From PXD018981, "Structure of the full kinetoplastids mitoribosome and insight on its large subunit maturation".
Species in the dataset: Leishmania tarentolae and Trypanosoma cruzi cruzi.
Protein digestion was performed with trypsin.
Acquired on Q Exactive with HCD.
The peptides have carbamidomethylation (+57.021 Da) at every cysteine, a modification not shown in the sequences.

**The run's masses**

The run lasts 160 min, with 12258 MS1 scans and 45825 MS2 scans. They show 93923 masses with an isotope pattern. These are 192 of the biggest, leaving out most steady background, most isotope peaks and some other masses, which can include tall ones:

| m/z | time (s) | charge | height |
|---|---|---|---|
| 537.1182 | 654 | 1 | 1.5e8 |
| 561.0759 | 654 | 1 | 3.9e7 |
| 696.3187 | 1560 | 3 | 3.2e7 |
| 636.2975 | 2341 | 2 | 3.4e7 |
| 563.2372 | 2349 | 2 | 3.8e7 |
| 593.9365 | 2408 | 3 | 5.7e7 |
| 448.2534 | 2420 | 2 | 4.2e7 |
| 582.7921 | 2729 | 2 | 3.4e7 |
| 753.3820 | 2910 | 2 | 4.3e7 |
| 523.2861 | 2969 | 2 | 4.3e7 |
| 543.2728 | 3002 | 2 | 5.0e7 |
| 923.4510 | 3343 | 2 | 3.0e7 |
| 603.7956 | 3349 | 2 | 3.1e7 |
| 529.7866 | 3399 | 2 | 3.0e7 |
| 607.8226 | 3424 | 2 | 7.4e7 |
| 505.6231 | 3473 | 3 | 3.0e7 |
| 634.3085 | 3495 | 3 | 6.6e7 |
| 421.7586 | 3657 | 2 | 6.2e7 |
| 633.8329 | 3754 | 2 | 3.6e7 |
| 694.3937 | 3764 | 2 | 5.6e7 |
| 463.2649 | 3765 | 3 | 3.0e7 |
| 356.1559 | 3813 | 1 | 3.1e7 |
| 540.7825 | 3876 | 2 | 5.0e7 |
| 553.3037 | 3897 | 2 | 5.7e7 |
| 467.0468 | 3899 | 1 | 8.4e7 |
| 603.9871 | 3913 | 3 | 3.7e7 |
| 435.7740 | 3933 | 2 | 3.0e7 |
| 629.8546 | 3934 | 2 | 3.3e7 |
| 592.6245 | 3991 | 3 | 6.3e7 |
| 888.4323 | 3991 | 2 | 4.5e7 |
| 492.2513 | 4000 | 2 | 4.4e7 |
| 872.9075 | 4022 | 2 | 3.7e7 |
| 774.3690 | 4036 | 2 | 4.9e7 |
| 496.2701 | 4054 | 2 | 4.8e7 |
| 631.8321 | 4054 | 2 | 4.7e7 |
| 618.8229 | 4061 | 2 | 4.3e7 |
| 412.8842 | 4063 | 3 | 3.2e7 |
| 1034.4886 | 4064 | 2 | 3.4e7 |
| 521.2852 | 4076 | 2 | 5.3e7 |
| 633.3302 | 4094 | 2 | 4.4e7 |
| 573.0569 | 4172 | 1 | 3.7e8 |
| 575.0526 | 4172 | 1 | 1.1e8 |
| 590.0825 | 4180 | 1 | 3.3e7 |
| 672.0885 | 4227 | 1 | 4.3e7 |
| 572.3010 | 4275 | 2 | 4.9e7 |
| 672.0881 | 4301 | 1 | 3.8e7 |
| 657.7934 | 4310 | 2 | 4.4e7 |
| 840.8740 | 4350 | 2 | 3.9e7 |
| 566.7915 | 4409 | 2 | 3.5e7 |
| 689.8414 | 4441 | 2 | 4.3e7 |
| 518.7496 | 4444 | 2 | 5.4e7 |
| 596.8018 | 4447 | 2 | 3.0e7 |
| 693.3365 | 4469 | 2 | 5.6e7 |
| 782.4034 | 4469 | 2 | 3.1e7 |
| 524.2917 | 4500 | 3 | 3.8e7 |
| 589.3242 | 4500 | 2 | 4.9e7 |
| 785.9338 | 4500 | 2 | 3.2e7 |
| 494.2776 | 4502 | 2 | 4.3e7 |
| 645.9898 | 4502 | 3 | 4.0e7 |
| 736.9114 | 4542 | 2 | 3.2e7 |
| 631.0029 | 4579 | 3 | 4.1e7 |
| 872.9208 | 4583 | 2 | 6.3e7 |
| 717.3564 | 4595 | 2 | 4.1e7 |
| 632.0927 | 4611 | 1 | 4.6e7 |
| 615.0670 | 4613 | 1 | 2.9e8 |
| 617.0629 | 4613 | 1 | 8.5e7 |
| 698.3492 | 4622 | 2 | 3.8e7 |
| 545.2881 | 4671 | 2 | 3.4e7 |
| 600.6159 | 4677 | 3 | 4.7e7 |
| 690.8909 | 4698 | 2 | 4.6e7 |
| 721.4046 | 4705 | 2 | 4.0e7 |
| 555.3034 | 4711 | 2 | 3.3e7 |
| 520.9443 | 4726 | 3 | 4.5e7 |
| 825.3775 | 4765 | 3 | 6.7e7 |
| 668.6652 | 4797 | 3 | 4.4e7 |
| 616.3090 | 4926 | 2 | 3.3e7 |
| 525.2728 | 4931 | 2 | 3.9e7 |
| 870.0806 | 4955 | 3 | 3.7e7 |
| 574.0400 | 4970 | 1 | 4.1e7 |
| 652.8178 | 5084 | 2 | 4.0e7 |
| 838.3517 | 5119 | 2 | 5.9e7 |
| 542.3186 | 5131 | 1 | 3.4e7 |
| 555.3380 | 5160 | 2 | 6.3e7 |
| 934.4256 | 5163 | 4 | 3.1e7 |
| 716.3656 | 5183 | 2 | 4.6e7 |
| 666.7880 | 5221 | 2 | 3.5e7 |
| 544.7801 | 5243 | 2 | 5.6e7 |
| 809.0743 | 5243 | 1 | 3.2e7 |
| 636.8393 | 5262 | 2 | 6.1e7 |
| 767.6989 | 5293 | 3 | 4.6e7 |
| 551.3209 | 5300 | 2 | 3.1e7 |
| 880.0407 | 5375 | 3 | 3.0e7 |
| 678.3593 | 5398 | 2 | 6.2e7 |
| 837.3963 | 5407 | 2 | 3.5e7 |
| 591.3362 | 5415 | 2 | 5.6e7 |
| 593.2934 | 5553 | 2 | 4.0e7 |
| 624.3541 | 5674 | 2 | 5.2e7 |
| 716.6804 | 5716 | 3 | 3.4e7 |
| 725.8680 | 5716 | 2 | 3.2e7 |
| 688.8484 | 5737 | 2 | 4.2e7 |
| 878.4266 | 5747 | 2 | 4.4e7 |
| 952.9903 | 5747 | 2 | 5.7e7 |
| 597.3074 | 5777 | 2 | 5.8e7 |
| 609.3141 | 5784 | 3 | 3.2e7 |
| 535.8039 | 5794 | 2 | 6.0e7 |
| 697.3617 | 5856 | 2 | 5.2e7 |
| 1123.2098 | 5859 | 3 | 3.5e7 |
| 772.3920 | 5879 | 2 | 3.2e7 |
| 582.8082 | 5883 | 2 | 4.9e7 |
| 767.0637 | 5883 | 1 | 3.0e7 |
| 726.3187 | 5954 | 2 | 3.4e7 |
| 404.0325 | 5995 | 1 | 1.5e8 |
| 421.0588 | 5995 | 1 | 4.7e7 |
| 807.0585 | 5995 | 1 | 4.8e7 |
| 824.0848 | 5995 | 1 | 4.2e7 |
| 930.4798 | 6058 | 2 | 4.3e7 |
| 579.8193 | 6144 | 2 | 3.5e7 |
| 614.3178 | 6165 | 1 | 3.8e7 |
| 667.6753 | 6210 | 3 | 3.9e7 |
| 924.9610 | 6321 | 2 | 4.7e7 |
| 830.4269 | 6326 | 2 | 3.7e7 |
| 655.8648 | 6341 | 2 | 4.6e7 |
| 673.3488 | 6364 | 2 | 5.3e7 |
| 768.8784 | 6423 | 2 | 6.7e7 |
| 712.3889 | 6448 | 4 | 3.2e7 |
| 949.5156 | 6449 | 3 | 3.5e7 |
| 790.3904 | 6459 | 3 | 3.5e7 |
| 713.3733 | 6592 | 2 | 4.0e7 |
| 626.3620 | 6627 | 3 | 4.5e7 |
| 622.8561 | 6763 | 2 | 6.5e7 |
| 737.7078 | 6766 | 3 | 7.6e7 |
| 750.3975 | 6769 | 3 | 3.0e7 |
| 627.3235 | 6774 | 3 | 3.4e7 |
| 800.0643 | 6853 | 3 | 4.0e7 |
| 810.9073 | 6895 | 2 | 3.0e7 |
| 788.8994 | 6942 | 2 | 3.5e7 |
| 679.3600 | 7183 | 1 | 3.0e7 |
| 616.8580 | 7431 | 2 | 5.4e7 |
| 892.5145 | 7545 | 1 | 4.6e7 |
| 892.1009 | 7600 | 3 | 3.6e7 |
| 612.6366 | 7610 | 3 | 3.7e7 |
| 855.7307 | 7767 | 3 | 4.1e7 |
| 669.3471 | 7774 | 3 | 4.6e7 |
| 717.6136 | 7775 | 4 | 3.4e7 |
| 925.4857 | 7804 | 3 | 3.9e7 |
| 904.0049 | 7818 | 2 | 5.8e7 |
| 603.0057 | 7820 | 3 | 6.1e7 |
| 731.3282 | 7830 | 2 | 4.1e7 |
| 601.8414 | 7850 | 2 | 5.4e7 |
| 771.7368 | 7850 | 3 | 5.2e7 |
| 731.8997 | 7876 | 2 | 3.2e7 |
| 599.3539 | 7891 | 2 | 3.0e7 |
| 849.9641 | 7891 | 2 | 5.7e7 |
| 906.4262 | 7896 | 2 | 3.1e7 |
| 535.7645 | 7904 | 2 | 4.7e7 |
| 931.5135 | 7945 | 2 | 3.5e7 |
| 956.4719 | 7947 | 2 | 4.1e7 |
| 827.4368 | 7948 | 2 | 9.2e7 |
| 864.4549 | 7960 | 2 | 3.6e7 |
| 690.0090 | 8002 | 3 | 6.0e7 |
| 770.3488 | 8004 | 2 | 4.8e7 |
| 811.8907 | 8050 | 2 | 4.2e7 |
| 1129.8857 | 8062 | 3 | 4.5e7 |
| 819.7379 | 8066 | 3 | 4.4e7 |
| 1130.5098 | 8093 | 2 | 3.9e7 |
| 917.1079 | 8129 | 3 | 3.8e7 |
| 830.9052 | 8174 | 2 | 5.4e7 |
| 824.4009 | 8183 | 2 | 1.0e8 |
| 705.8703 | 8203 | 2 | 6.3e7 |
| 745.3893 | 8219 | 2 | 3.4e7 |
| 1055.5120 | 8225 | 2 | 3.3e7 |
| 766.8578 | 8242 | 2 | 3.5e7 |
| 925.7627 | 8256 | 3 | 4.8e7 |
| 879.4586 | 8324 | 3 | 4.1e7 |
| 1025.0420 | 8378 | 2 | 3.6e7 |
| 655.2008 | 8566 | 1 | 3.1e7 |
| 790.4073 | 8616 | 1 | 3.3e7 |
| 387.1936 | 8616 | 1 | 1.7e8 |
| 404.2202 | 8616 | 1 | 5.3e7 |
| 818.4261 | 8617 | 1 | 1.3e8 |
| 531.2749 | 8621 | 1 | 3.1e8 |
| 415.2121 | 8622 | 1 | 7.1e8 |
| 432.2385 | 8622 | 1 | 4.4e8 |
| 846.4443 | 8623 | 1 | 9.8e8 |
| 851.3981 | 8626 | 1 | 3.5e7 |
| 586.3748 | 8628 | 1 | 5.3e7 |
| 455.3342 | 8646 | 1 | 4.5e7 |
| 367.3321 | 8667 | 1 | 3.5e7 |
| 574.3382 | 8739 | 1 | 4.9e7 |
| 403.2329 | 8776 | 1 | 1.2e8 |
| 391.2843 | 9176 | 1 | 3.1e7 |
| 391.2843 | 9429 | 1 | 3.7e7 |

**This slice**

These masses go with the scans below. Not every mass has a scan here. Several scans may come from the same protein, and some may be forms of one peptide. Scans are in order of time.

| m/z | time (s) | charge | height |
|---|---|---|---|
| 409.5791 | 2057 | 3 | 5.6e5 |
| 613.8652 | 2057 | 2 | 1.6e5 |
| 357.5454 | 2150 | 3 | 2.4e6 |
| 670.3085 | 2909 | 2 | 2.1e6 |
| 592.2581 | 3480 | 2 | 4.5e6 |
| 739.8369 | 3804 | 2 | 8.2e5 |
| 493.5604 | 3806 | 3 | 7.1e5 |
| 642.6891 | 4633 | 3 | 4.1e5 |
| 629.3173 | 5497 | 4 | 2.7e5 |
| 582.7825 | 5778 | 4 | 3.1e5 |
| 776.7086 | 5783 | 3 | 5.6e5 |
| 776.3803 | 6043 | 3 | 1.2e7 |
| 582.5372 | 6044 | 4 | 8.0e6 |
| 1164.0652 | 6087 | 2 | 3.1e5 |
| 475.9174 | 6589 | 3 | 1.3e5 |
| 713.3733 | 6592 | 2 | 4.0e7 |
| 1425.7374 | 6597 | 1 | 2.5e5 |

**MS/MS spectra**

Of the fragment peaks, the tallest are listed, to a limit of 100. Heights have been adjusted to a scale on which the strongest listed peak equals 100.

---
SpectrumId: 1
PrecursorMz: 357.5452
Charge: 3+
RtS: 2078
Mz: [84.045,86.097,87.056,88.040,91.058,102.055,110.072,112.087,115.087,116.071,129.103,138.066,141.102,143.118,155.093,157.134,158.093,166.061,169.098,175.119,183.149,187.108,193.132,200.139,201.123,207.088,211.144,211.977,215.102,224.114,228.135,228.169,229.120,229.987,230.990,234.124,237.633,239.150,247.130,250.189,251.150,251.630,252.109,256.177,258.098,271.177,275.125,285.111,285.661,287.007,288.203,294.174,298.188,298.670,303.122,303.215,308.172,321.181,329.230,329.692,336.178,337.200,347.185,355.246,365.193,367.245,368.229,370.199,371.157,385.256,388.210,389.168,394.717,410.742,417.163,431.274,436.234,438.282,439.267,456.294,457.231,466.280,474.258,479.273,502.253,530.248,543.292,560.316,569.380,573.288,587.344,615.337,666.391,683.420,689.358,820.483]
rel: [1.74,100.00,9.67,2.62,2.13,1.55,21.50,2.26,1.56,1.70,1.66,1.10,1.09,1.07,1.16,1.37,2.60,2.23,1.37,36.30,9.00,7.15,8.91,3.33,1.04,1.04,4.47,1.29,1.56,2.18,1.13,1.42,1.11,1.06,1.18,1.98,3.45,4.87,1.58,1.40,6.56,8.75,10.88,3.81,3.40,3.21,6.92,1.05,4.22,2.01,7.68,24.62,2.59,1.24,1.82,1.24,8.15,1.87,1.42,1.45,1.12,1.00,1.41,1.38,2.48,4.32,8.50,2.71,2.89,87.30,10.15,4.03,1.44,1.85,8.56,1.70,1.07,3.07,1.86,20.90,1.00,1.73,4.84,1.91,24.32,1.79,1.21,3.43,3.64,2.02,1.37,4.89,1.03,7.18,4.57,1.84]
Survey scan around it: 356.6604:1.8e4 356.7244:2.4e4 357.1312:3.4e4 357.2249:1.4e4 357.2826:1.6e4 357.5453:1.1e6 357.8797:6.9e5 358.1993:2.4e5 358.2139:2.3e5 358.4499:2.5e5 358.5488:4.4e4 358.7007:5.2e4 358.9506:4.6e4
Possible sequences:
- IHHNLAPIR	0.99
Annotation: 175.12 y1+; 288.20 y2+; 385.26 y3+; 193.13 y3++; 456.29 y4+; 569.38 y5+; 683.42 y6+; 820.48 y7+; 410.74 y7++; 479.27 y8++; 251.15 b2+; 388.21 b3+; 502.25 b4+; 251.63 b4++; 615.34 b5+; 308.17 b5++; 158.09 y1-NH3+; 271.18 y2-NH3+; 367.25 y3-H2O+; 368.23 y3-NH3+; 438.28 y4-H2O+; 439.27 y4-NH3+; 666.39 y6-NH3+; 370.20 b3-H2O+; 474.26 a4+; 587.34 a5+; 141.10 AP-CO internal; 169.10 AP internal; 183.15 PI-CO internal; 200.14 NL-CO internal; 211.14 PI internal; 224.11 HN-CO internal; 228.14 NL internal; 247.13 HH-CO internal; 252.11 HN internal; 275.13 HH internal; 365.19 HNL internal; 389.17 HHN internal; 436.23 HNLA internal; 86.10 imm(L/I); 87.06 imm(N); 110.07 imm(H); 112.09 imm(R-NH3)
Likely also present: VRVTADVEEQKR (4+), giving 256.18 b2+; 303.22 y2+; 355.25 b3+; 431.27 y3+; 560.32 y4+; 689.36 y5+

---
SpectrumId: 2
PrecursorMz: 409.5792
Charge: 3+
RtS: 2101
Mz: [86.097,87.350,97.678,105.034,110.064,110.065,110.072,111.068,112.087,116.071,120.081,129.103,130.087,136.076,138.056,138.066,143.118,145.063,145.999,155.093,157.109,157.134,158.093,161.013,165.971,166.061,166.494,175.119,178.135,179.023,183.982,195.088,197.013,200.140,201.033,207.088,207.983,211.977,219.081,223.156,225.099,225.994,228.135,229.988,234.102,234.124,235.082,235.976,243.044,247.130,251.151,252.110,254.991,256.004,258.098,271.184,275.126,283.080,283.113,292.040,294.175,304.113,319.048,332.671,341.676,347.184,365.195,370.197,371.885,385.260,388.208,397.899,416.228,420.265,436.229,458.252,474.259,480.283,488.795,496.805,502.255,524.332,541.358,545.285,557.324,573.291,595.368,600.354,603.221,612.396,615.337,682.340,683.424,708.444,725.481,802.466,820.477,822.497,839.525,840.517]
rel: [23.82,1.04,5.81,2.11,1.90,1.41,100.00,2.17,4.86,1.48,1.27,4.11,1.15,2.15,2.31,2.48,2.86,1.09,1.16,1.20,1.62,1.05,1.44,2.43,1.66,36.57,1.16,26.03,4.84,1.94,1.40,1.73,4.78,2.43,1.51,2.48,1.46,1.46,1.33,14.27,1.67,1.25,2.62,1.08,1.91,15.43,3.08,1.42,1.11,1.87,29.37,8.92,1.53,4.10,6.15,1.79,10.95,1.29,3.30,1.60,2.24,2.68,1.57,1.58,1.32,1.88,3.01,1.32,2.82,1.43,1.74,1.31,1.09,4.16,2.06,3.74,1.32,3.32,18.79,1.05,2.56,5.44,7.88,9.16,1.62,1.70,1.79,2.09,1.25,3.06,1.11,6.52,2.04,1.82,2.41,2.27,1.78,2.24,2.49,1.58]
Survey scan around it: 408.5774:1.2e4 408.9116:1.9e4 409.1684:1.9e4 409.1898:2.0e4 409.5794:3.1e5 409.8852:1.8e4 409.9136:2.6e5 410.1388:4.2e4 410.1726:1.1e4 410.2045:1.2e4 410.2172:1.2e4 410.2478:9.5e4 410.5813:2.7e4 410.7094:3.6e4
Relative to scan 1, the neutral mass is about 156.10 Da heavier. The peaks in common include that scan's b2+, b3+, b4+, b5+ and y1+. Moved by the same mass, divided by the ion's charge: that scan's y3+ to 541.36 (y4+ here), y3++ to 271.18 (y4++ here), y4+ to 612.40 (y5+ here), y5+ to 725.48 (y6+ here), y6+ to 839.53 (y7+ here).
Possible sequences:
- IHHNLAPIRR	0.99
Annotation: 175.12 y1+; 541.36 y4+; 271.18 y4++; 612.40 y5+; 725.48 y6+; 839.53 y7+; 420.27 y7++; 488.80 y8++; 557.32 y9++; 371.89 y9+++; 251.15 b2+; 388.21 b3+; 502.26 b4+; 615.34 b5+; 157.11 y1-H2O+; 158.09 y1-NH3+; 524.33 y4-NH3+; 595.37 y5-NH3+; 822.50 y7-NH3+; 480.28 y8-NH3++; 370.20 b3-H2O+; 223.16 a2+; 474.26 a4+; 200.14 NL-CO internal; 228.14 NL internal; 247.13 HH-CO internal; 252.11 HN internal; 275.13 HH internal; 365.20 HNL internal; 436.23 HNLA internal; 86.10 imm(L/I); 110.07 imm(H); 112.09 imm(R-NH3)

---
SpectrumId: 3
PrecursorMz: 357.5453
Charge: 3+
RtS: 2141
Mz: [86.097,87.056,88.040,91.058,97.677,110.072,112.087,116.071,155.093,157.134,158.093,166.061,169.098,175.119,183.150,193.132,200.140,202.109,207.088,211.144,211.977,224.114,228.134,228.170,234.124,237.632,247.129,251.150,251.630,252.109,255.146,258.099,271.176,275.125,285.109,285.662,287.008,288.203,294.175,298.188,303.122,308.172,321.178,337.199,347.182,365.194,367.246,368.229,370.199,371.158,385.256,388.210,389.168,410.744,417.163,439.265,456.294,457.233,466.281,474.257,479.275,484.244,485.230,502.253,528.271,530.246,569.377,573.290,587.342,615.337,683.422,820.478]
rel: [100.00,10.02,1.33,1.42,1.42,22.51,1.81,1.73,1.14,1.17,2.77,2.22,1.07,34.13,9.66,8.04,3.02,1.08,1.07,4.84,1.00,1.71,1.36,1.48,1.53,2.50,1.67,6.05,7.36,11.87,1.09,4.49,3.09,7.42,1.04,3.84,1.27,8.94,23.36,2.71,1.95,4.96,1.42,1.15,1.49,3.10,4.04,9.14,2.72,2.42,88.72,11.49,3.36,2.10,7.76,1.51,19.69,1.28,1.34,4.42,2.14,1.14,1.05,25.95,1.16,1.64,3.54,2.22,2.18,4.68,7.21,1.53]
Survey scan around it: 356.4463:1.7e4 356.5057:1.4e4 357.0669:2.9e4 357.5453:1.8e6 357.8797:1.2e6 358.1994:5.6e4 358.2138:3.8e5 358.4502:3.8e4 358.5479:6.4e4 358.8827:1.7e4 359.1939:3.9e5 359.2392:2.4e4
Same precursor as scan 1. The peaks in common include scan 1's y3+, y3++, y4+, y5+, y6+, y7+, y7++ and y8++.
Possible sequences:
- IHHNLAPIR	0.99
Annotation: 175.12 y1+; 288.20 y2+; 385.26 y3+; 193.13 y3++; 456.29 y4+; 569.38 y5+; 683.42 y6+; 820.48 y7+; 410.74 y7++; 479.28 y8++; 251.15 b2+; 388.21 b3+; 502.25 b4+; 251.63 b4++; 615.34 b5+; 308.17 b5++; 158.09 y1-NH3+; 271.18 y2-NH3+; 367.25 y3-H2O+; 368.23 y3-NH3+; 439.27 y4-NH3+; 370.20 b3-H2O+; 484.24 b4-H2O+; 485.23 b4-NH3+; 474.26 a4+; 587.34 a5+; 169.10 AP internal; 183.15 PI-CO internal; 200.14 NL-CO internal; 211.14 PI internal; 224.11 HN-CO internal; 228.13 NL internal; 247.13 HH-CO internal; 252.11 HN internal; 275.13 HH internal; 365.19 HNL internal; 389.17 HHN internal; 86.10 imm(L/I); 87.06 imm(N); 110.07 imm(H); 112.09 imm(R-NH3)

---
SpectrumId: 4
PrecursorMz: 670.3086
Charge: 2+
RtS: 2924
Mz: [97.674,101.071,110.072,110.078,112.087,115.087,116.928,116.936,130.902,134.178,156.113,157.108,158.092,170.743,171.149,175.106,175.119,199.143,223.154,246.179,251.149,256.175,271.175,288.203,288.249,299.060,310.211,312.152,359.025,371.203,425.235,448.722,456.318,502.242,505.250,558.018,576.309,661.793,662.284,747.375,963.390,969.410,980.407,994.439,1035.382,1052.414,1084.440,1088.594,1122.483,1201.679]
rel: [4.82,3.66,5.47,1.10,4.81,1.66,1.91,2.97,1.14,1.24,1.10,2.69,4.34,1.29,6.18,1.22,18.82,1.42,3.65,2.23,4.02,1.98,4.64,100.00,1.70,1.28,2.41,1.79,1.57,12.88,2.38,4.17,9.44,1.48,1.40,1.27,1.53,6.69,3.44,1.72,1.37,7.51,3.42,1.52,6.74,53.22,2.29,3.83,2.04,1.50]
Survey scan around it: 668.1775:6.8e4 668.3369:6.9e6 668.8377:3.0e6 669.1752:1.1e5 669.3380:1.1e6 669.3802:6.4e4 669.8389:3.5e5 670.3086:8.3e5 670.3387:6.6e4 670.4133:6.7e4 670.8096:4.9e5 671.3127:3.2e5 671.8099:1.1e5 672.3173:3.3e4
Possible sequences:
- RVDMCTSSDLR	0.99
Annotation: 175.12 y1+; 288.20 y2+; 969.41 y8+; 1084.44 y9+; 256.18 b2+; 371.20 b3+; 502.24 b4+; 1052.41 b9+; 157.11 y1-H2O+; 158.09 y1-NH3+; 271.18 y2-NH3+; 1035.38 b9-NH3+; 661.79 precursor-NH3++; 112.09 imm(R-NH3)

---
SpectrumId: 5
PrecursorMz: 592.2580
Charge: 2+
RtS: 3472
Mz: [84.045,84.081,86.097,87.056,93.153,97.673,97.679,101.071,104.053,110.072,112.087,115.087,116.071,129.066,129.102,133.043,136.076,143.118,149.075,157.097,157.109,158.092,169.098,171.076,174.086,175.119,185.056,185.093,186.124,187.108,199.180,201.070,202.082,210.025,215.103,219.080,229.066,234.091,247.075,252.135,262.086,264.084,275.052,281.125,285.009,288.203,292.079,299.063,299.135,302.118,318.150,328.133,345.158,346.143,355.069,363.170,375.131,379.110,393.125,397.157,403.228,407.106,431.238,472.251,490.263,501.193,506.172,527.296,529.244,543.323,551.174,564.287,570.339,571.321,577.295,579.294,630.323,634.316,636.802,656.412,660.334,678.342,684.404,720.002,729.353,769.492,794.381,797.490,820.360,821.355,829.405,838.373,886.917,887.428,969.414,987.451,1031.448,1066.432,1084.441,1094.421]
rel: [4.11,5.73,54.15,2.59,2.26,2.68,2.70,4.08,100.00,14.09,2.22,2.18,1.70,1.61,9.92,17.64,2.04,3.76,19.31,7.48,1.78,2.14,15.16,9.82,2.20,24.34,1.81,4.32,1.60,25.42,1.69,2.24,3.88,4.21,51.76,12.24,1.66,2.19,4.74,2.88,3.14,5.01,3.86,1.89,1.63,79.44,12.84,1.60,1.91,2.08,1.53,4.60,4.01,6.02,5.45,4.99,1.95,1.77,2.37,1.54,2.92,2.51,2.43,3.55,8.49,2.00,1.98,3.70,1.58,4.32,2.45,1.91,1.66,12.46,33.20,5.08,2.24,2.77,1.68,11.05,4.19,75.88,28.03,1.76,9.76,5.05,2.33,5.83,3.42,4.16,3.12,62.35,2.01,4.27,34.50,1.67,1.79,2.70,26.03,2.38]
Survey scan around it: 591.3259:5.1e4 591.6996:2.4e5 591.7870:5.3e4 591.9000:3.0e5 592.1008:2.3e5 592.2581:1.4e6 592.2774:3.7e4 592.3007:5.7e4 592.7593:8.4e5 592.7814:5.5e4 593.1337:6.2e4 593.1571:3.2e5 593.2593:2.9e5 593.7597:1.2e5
Relative to scan 4, the neutral mass is about 156.10 Da lighter. Shared peaks include that scan's y1+, y2+, y8+ and y9+. Moved by the same mass: that scan's b3+ to 215.10 (b2+ here), b4+ to 346.14 (b3+ here).
Possible sequences:
- VDMCTSSDLR	0.99
Annotation: 175.12 y1+; 288.20 y2+; 403.23 y3+; 490.26 y4+; 577.30 y5+; 678.34 y6+; 838.37 y7+; 969.41 y8+; 1084.44 y9+; 215.10 b2+; 346.14 b3+; 506.17 b4+; 157.11 y1-H2O+; 158.09 y1-NH3+; 472.25 y4-H2O+; 660.33 y6-H2O+; 820.36 y7-H2O+; 1066.43 y9-H2O+; 328.13 b3-H2O+; 187.11 a2+; 318.15 a3+; 219.08 DM-CO internal; 234.09 CT-CO internal; 247.08 DM internal; 262.09 CT internal; 264.08 MC-CO internal; 292.08 MC internal; 393.13 MCT internal; 407.11 DMC internal; 86.10 imm(L/I); 104.05 imm(M); 112.09 imm(R-NH3); 133.04 imm(C(cam))

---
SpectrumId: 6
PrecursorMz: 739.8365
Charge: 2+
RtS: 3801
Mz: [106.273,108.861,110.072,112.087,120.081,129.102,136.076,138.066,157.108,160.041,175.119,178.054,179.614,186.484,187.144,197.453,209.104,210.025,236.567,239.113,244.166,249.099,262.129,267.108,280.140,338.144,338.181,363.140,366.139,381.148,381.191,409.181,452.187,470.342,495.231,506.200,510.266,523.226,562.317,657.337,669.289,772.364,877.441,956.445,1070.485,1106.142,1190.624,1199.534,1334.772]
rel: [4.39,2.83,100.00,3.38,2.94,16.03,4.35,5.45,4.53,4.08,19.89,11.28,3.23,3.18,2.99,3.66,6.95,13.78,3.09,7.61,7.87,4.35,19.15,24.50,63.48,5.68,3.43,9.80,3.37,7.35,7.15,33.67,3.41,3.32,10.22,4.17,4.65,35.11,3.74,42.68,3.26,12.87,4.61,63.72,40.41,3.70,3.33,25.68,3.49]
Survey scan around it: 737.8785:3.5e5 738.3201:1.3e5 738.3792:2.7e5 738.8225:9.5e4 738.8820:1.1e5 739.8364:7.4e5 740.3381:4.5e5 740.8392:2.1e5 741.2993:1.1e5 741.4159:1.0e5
Possible sequences:
- AAHENPSN(deam)FTAYR	0.99
Annotation: 175.12 y1+; 338.18 y2+; 510.27 y4+; 657.34 y5+; 772.36 y6+; 956.45 y8+; 1070.49 y9+; 1199.53 y10+; 280.14 b3+; 409.18 b4+; 523.23 b5+; 157.11 y1-H2O+; 262.13 b3-H2O+; 506.20 b5-NH3+; 381.19 a4+; 495.23 a5+; 209.10 AH internal; 239.11 HE-CO internal; 249.10 HE-H2O internal; 267.11 HE internal; 338.14 AHE internal; 363.14 HEN-H2O internal; 381.15 HEN internal; 452.19 AHEN internal; 110.07 imm(H); 112.09 imm(R-NH3); 120.08 imm(F); 136.08 imm(Y)

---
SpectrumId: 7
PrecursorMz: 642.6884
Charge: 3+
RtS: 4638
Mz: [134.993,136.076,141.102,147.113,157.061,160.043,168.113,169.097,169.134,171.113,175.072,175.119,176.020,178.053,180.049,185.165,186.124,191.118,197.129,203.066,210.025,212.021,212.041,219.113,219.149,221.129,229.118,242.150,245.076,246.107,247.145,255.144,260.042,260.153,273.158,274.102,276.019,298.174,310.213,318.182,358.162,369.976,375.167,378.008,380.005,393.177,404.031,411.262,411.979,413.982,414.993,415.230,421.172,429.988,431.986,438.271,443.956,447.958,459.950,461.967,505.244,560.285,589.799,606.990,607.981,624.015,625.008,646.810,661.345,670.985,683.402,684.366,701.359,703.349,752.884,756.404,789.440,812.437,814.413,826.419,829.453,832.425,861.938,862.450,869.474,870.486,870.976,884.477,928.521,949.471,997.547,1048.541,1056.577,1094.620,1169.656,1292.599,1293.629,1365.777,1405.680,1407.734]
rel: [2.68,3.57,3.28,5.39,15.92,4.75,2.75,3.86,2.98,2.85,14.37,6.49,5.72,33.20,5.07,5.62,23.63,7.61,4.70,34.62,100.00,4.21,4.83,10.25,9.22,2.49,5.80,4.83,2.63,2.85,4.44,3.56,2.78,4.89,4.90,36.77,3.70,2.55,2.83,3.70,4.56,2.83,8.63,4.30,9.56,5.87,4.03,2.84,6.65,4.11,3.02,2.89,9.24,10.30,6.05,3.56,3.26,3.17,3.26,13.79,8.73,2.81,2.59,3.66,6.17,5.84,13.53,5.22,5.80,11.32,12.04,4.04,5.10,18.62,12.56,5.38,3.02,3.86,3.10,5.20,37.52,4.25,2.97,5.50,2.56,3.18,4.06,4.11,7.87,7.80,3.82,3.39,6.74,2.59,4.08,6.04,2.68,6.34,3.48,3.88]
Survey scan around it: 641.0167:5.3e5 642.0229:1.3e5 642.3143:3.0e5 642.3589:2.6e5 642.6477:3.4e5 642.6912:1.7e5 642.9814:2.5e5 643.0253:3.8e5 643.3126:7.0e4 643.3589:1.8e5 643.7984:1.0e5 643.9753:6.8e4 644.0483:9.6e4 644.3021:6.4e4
Possible sequences:
- GKSWTPVLQVPQRTAEK picked at isotope +1	0.90
Annotation: 147.11 y1+; 829.45 y7+; 415.23 y7++; 928.52 y8+; 1056.58 y9+; 1169.66 y10+; 1365.78 y12+; 683.40 y12++; 870.49 y15++; 186.12 b2+; 273.16 b3+; 560.29 b5+; 756.40 b7+; 869.47 b8+; 997.55 b9+; 812.44 y7-NH3+; 168.11 b2-H2O+; 169.10 b2-NH3+; 255.14 b3-H2O+

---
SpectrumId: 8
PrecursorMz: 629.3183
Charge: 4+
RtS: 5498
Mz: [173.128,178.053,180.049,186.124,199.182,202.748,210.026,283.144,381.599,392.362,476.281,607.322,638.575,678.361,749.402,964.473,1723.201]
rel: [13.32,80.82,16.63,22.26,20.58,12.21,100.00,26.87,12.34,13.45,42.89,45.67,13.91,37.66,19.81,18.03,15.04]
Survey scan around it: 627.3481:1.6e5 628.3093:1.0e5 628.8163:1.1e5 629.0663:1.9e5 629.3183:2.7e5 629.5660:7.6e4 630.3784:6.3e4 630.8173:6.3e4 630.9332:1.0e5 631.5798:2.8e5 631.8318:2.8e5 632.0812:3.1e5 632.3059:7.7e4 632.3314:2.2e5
Possible sequences:
- FYQHRPSLASVDTFNAAMSGKGK picked at isotope +2	0.60
Annotation: 476.28 y5+; 607.32 y6+; 678.36 y7+; 749.40 y8+; 186.12 y2-H2O+; 283.14 a2+

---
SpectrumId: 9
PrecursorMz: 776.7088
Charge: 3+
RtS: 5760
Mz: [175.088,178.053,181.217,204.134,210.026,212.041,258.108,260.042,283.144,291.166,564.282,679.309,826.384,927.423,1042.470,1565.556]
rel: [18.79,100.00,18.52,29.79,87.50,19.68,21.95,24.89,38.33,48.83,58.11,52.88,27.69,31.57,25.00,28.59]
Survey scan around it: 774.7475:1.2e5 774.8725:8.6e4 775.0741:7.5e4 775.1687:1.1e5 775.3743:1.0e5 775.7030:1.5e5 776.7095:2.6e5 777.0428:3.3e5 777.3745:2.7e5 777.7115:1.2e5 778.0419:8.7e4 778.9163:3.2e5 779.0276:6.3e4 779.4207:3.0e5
Possible sequences:
- FYQHRPSLASVDTFN(deam)AAMSGK	0.90
Annotation: 204.13 y2+; 291.17 y3+; 564.28 y6+; 679.31 y7+; 826.38 y8+; 927.42 y9+; 283.14 a2+; 258.11 N(deam)AA internal

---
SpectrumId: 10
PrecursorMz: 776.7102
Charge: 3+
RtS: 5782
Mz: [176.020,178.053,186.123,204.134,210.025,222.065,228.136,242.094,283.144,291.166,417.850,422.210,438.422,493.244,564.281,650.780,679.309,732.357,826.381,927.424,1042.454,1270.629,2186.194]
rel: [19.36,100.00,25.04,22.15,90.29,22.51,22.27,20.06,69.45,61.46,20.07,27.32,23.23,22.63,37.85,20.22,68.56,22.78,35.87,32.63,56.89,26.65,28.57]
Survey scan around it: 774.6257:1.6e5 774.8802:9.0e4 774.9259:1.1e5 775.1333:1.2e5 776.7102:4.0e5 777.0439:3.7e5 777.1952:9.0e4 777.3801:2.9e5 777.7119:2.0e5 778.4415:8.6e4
The same precursor as scan 9 and at about the same time. Shared peaks include scan 9's y2+, y3+, y6+, y7+, y8+ and y9+.
Possible sequences:
- FYQHRPSLASVDTFN(deam)AAMSGK	0.99
Annotation: 204.13 y2+; 291.17 y3+; 422.21 y4+; 493.24 y5+; 564.28 y6+; 679.31 y7+; 826.38 y8+; 927.42 y9+; 1042.45 y10+; 732.36 b5+; 186.12 y2-H2O+; 283.14 a2+

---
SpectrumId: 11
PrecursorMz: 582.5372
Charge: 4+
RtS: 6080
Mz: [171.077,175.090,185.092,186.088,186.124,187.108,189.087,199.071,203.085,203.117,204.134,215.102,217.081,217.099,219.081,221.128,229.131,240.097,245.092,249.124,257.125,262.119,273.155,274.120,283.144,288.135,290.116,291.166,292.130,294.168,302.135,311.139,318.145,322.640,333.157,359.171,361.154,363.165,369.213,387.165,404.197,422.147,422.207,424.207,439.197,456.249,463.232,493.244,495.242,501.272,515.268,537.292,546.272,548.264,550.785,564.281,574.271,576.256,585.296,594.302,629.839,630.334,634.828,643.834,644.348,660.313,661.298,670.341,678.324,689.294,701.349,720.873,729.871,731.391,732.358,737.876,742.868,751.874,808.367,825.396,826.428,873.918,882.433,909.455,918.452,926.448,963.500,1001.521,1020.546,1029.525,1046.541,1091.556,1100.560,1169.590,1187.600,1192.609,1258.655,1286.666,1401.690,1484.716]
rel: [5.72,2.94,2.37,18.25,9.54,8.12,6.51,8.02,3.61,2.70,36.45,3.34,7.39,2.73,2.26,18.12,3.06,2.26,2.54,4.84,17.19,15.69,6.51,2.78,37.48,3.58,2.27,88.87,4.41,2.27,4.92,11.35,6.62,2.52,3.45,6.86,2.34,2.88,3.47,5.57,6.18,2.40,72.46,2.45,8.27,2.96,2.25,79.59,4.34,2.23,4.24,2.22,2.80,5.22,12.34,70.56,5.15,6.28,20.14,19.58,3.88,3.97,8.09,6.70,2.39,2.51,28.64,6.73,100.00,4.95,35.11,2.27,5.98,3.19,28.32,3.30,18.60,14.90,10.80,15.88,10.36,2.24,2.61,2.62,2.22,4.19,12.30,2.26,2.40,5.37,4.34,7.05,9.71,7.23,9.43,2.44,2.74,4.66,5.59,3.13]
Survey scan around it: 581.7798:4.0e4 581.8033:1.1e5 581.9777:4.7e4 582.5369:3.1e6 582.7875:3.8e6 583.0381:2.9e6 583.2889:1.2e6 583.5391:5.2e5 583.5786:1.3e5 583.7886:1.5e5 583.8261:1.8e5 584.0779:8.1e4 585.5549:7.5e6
Relative to scan 9, this peptide measures about 0.98 Da lighter. Shared peaks include scan 9's y2+, y3+ and y6+. Moved by the same mass: that scan's y7+ to 678.32, y8+ to 825.40, y9+ to 926.45.
Possible sequences:
- FYQHRPSLASVDTFNAAMSGK	0.99
Annotation: 204.13 y2+; 291.17 y3+; 422.21 y4+; 493.24 y5+; 564.28 y6+; 678.32 y7+; 825.40 y8+; 926.45 y9+; 311.14 b2+; 439.20 b3+; 576.26 b4+; 732.36 b5+; 1029.53 b8+; 515.27 b8++; 1100.56 b9+; 550.79 b9++; 1187.60 b10+; 594.30 b10++; 1286.67 b11+; 643.83 b11++; 1401.69 b12+; 701.35 b12++; 751.87 b13++; 882.43 b15++; 186.12 y2-H2O+; 187.11 y2-NH3+; 273.16 y3-H2O+; 404.20 y4-H2O+; 546.27 y6-H2O+; 660.31 y7-H2O+; 661.30 y7-NH3+; 808.37 y8-NH3+; 1169.59 b10-H2O+; 585.30 b10-H2O++; 634.83 b11-H2O++; 1484.72 b13-H2O+; 742.87 b13-H2O++; 873.92 b15-NH3++; 283.14 a2+; 548.26 a4+; 175.09 AM-CO internal; 185.09 PS internal; 186.09 NA internal; 189.09 DT-CO internal; 199.07 DT-H2O internal; 203.09 AM internal; 215.10 VD internal; 217.08 DT internal; 219.08 MS internal; 221.13 TF-CO internal; 249.12 TF internal; 257.13 NAA internal; 262.12 FN internal; 274.12 AAM internal; 290.12 AMS internal; 292.13 YQ internal; 294.17 HR internal; 302.14 SVD internal; 333.16 FNA internal; 361.15 AAMS internal; 363.17 TFN internal; 369.21 PSLA internal; 456.25 PSLAS internal

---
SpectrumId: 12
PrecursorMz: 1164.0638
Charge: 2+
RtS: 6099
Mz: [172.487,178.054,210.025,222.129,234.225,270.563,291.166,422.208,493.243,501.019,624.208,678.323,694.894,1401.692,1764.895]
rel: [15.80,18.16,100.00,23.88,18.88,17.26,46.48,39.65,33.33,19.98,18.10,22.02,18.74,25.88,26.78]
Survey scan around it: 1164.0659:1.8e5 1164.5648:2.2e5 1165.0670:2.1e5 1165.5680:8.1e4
The same neutral mass as scan 11, in a different charge state and at about the same time. Shared peaks include that scan's b12+, y3+, y4+, y5+ and y7+.
Possible sequences:
- FYQHRPSLASVDTFNAAMSGK	0.90
Annotation: 291.17 y3+; 422.21 y4+; 493.24 y5+; 678.32 y7+; 1401.69 b12+

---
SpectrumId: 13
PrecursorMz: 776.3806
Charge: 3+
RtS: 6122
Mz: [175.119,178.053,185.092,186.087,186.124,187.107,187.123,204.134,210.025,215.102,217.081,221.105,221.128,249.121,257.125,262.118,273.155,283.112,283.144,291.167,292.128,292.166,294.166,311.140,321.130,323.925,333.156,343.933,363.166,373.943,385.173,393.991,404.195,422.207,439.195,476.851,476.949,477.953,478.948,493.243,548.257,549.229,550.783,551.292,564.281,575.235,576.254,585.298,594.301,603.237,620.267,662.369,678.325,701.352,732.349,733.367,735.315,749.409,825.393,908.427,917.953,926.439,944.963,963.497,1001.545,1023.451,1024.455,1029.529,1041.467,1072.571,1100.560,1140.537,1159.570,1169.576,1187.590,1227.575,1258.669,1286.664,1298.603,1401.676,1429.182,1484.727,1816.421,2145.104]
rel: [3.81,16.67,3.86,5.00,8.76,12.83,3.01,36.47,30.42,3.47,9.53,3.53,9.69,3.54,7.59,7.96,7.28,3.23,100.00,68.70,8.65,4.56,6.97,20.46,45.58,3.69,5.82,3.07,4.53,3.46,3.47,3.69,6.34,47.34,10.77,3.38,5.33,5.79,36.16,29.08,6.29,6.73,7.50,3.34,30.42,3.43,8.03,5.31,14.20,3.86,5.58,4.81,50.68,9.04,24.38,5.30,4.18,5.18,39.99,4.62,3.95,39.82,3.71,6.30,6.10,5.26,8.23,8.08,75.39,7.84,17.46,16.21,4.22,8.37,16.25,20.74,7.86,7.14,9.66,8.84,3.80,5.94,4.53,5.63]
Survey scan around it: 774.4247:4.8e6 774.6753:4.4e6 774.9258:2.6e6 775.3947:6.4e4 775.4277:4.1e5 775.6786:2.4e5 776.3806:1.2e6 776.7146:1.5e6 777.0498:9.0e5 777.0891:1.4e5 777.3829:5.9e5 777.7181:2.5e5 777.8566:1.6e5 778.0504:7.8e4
The same neutral mass as scan 11, at another charge. The peaks in common include scan 11's y2+, y3+, y4+, y5+, y6+, y7+, y8+ and y9+.
Possible sequences:
- FYQHRPSLASVDTFNAAMSGK	0.99
Annotation: 204.13 y2+; 291.17 y3+; 422.21 y4+; 493.24 y5+; 564.28 y6+; 678.33 y7+; 825.39 y8+; 926.44 y9+; 1041.47 y10+; 1140.54 y11+; 1227.58 y12+; 1298.60 y13+; 944.96 y18++; 311.14 b2+; 439.20 b3+; 576.25 b4+; 732.35 b5+; 1029.53 b8+; 1100.56 b9+; 550.78 b9++; 1187.59 b10+; 594.30 b10++; 1286.66 b11+; 1401.68 b12+; 701.35 b12++; 917.95 b16++; 186.12 y2-H2O+; 187.11 y2-NH3+; 273.16 y3-H2O+; 404.20 y4-H2O+; 908.43 y9-H2O+; 1023.45 y10-H2O+; 1169.58 b10-H2O+; 585.30 b10-H2O++; 1484.73 b13-H2O+; 283.14 a2+; 1072.57 a9+; 1258.67 a11+; 185.09 PS internal; 186.09 NA internal; 215.10 VD internal; 217.08 DT internal; 221.13 TF-CO internal; 249.12 TF internal; 257.13 NAA internal; 262.12 FN internal; 292.13 YQ internal; 294.17 HR internal; 333.16 FNA internal; 363.17 TFN internal

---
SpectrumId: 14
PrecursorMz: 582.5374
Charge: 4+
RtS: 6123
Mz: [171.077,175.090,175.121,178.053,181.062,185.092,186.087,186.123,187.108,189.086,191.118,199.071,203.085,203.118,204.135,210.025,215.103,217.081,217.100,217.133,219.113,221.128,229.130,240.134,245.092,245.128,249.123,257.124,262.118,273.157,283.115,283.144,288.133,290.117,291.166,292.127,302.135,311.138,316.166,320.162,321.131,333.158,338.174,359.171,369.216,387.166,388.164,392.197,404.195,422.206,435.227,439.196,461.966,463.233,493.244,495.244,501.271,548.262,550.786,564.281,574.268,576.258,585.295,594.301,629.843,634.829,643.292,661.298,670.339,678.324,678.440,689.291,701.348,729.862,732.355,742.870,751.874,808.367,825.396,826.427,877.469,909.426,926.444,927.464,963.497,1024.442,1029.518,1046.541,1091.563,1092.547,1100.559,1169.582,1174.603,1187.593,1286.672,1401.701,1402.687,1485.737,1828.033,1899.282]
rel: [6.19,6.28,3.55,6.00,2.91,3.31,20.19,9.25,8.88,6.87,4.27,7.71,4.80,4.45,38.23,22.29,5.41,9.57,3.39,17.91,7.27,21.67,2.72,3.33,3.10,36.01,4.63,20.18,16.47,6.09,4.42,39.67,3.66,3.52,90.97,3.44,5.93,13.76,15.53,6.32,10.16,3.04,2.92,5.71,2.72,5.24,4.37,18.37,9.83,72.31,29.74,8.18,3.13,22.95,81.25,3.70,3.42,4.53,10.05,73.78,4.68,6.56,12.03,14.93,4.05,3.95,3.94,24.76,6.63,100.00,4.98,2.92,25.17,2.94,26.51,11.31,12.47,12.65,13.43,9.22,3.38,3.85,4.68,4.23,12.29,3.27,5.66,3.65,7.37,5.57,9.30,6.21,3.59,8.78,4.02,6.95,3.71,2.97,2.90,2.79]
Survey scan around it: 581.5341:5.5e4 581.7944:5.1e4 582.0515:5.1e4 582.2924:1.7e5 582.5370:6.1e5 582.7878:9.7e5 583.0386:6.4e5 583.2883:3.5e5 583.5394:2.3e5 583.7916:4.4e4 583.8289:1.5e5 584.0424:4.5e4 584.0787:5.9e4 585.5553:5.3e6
Same neutral mass as scan 13, in a different charge state and at about the same time. The peaks in common include scan 13's y2+, y3+, y4+, y5+, y6+, y7+, y8+ and y9+.
Possible sequences:
- FYQHRPSLASVDTFNAAMSGK	0.99
Annotation: 204.14 y2+; 291.17 y3+; 422.21 y4+; 493.24 y5+; 564.28 y6+; 678.32 y7+; 825.40 y8+; 926.44 y9+; 311.14 b2+; 439.20 b3+; 576.26 b4+; 732.36 b5+; 1029.52 b8+; 1100.56 b9+; 550.79 b9++; 1187.59 b10+; 594.30 b10++; 1286.67 b11+; 1401.70 b12+; 701.35 b12++; 751.87 b13++; 186.12 y2-H2O+; 187.11 y2-NH3+; 273.16 y3-H2O+; 404.20 y4-H2O+; 661.30 y7-NH3+; 808.37 y8-NH3+; 1024.44 y10-NH3+; 1169.58 b10-H2O+; 585.30 b10-H2O++; 634.83 b11-H2O++; 742.87 b13-H2O++; 283.14 a2+; 548.26 a4+; 175.09 AM-CO internal; 185.09 PS internal; 186.09 NA internal; 189.09 DT-CO internal; 199.07 DT-H2O internal; 203.09 AM internal; 215.10 VD internal; 217.08 DT internal; 221.13 TF-CO internal; 249.12 TF internal; 257.12 NAA internal; 262.12 FN internal; 290.12 AMS internal; 292.13 YQ internal; 302.14 SVD internal; 333.16 FNA internal; 388.16 NAAM internal

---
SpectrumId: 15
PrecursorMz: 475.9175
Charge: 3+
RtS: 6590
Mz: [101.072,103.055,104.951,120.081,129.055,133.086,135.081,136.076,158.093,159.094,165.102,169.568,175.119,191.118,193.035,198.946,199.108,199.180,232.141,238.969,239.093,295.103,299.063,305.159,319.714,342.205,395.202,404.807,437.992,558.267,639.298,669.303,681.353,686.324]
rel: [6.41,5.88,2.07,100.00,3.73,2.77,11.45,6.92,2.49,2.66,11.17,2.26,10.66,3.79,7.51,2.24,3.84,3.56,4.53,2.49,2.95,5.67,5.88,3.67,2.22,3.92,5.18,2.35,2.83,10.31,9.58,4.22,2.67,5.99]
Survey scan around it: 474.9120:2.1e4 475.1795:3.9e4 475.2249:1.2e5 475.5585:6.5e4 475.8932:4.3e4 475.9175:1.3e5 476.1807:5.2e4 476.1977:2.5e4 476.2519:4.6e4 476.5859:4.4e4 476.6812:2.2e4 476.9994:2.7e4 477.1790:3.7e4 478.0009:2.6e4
Possible sequences:
- ILDPTSLQYYGR	0.99
Annotation: 175.12 y1+; 232.14 y2+; 395.20 y3+; 558.27 y4+; 686.32 y5+; 342.21 b3+; 158.09 y1-NH3+; 669.30 y5-NH3+; 199.18 a2+; 101.07 imm(Q); 136.08 imm(Y)

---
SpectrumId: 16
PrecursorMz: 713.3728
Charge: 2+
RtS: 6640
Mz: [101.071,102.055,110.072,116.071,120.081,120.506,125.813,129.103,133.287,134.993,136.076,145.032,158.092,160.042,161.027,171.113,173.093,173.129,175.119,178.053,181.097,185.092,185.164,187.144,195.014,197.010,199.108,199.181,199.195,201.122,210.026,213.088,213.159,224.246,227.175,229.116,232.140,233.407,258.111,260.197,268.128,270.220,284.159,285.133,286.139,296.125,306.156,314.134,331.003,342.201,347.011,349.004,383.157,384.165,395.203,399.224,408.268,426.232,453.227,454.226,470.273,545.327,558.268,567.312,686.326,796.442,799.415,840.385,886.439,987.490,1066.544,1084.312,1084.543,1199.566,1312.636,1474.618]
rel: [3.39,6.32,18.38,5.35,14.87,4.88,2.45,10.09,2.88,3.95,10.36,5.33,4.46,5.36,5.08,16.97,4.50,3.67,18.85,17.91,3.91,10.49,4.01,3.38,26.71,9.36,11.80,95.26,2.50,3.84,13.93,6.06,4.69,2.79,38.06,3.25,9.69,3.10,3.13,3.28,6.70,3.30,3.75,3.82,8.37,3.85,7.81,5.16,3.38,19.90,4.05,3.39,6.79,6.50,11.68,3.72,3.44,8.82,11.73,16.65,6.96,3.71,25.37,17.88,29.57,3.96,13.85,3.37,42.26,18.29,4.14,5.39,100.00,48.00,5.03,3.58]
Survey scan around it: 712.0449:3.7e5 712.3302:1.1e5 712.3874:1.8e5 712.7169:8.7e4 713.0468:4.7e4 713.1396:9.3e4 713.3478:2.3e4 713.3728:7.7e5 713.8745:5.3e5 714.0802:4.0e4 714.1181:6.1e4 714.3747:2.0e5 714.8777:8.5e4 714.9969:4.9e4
The same neutral mass as scan 15, at another charge. The peaks in common include that scan's b3+, y1+, y2+, y3+, y4+ and y5+.
Possible sequences:
- ILDPTSLQYYGR	0.99
Annotation: 175.12 y1+; 232.14 y2+; 395.20 y3+; 558.27 y4+; 686.33 y5+; 799.42 y6+; 886.44 y7+; 987.49 y8+; 1084.54 y9+; 1199.57 y10+; 227.18 b2+; 342.20 b3+; 158.09 y1-NH3+; 199.18 a2+; 171.11 PT-CO internal; 173.13 SL-CO internal; 181.10 PT-H2O internal; 185.09 DP-CO internal; 199.11 PT internal; 201.12 SL internal; 213.09 DP internal; 229.12 LD internal; 268.13 PTS-H2O internal; 286.14 PTS internal; 296.13 DPT-H2O internal; 314.13 DPT internal; 399.22 PTSL internal; 101.07 imm(Q); 136.08 imm(Y)

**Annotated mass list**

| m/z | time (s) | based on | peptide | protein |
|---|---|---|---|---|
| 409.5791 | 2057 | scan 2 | IHHNLAPIRR | Uncharacterized protein (A0A640KAH6) |
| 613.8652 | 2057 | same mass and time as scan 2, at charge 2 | IHHNLAPIRR | Uncharacterized protein (A0A640KAH6) |
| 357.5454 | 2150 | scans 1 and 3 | IHHNLAPIR | Uncharacterized protein (A0A640KAH6) |
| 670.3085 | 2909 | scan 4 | RVDMCTSSDLR | Uncharacterized protein (A0A640KAH6) |
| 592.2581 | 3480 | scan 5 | VDMCTSSDLR | Uncharacterized protein (A0A640KAH6) |
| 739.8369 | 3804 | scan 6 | AAHENPSN(deam)FTAYR | Uncharacterized protein (A0A640KAH6) |
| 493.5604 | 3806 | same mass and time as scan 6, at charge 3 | AAHENPSN(deam)FTAYR | Uncharacterized protein (A0A640KAH6) |
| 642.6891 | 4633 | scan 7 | GKSWTPVLQVPQRTAEK picked at isotope +1 | Uncharacterized protein (A0A640KAH6) |
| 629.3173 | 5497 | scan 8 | FYQHRPSLASVDTFNAAMSGKGK picked at isotope +2 (uncertain) | Uncharacterized protein (A0A640KAH6), if the peptide is right |
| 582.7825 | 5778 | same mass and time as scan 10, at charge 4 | FYQHRPSLASVDTFN(deam)AAMSGK | Uncharacterized protein (A0A640KAH6) |
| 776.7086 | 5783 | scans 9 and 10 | FYQHRPSLASVDTFN(deam)AAMSGK | Uncharacterized protein (A0A640KAH6) |
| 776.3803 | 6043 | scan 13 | FYQHRPSLASVDTFNAAMSGK | Uncharacterized protein (A0A640KAH6) |
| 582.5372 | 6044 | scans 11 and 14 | FYQHRPSLASVDTFNAAMSGK | Uncharacterized protein (A0A640KAH6) |
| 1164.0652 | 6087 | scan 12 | FYQHRPSLASVDTFNAAMSGK | Uncharacterized protein (A0A640KAH6) |
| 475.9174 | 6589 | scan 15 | ILDPTSLQYYGR | Uncharacterized protein (A0A640KAH6) |
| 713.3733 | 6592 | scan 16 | ILDPTSLQYYGR | Uncharacterized protein (A0A640KAH6) |
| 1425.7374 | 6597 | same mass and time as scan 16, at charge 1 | ILDPTSLQYYGR | Uncharacterized protein (A0A640KAH6) |

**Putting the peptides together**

- Scans 1, 2, 3, 4, 5, 6, 7, 9, 10, 11, 12, 13, 14, 15 and 16: 8 peptides of Uncharacterized protein (LtaPh_0801200, A0A640KAH6). These scans cover residues 91-135 and 190-227 of its 269 residues. Scan 8 may belong here too.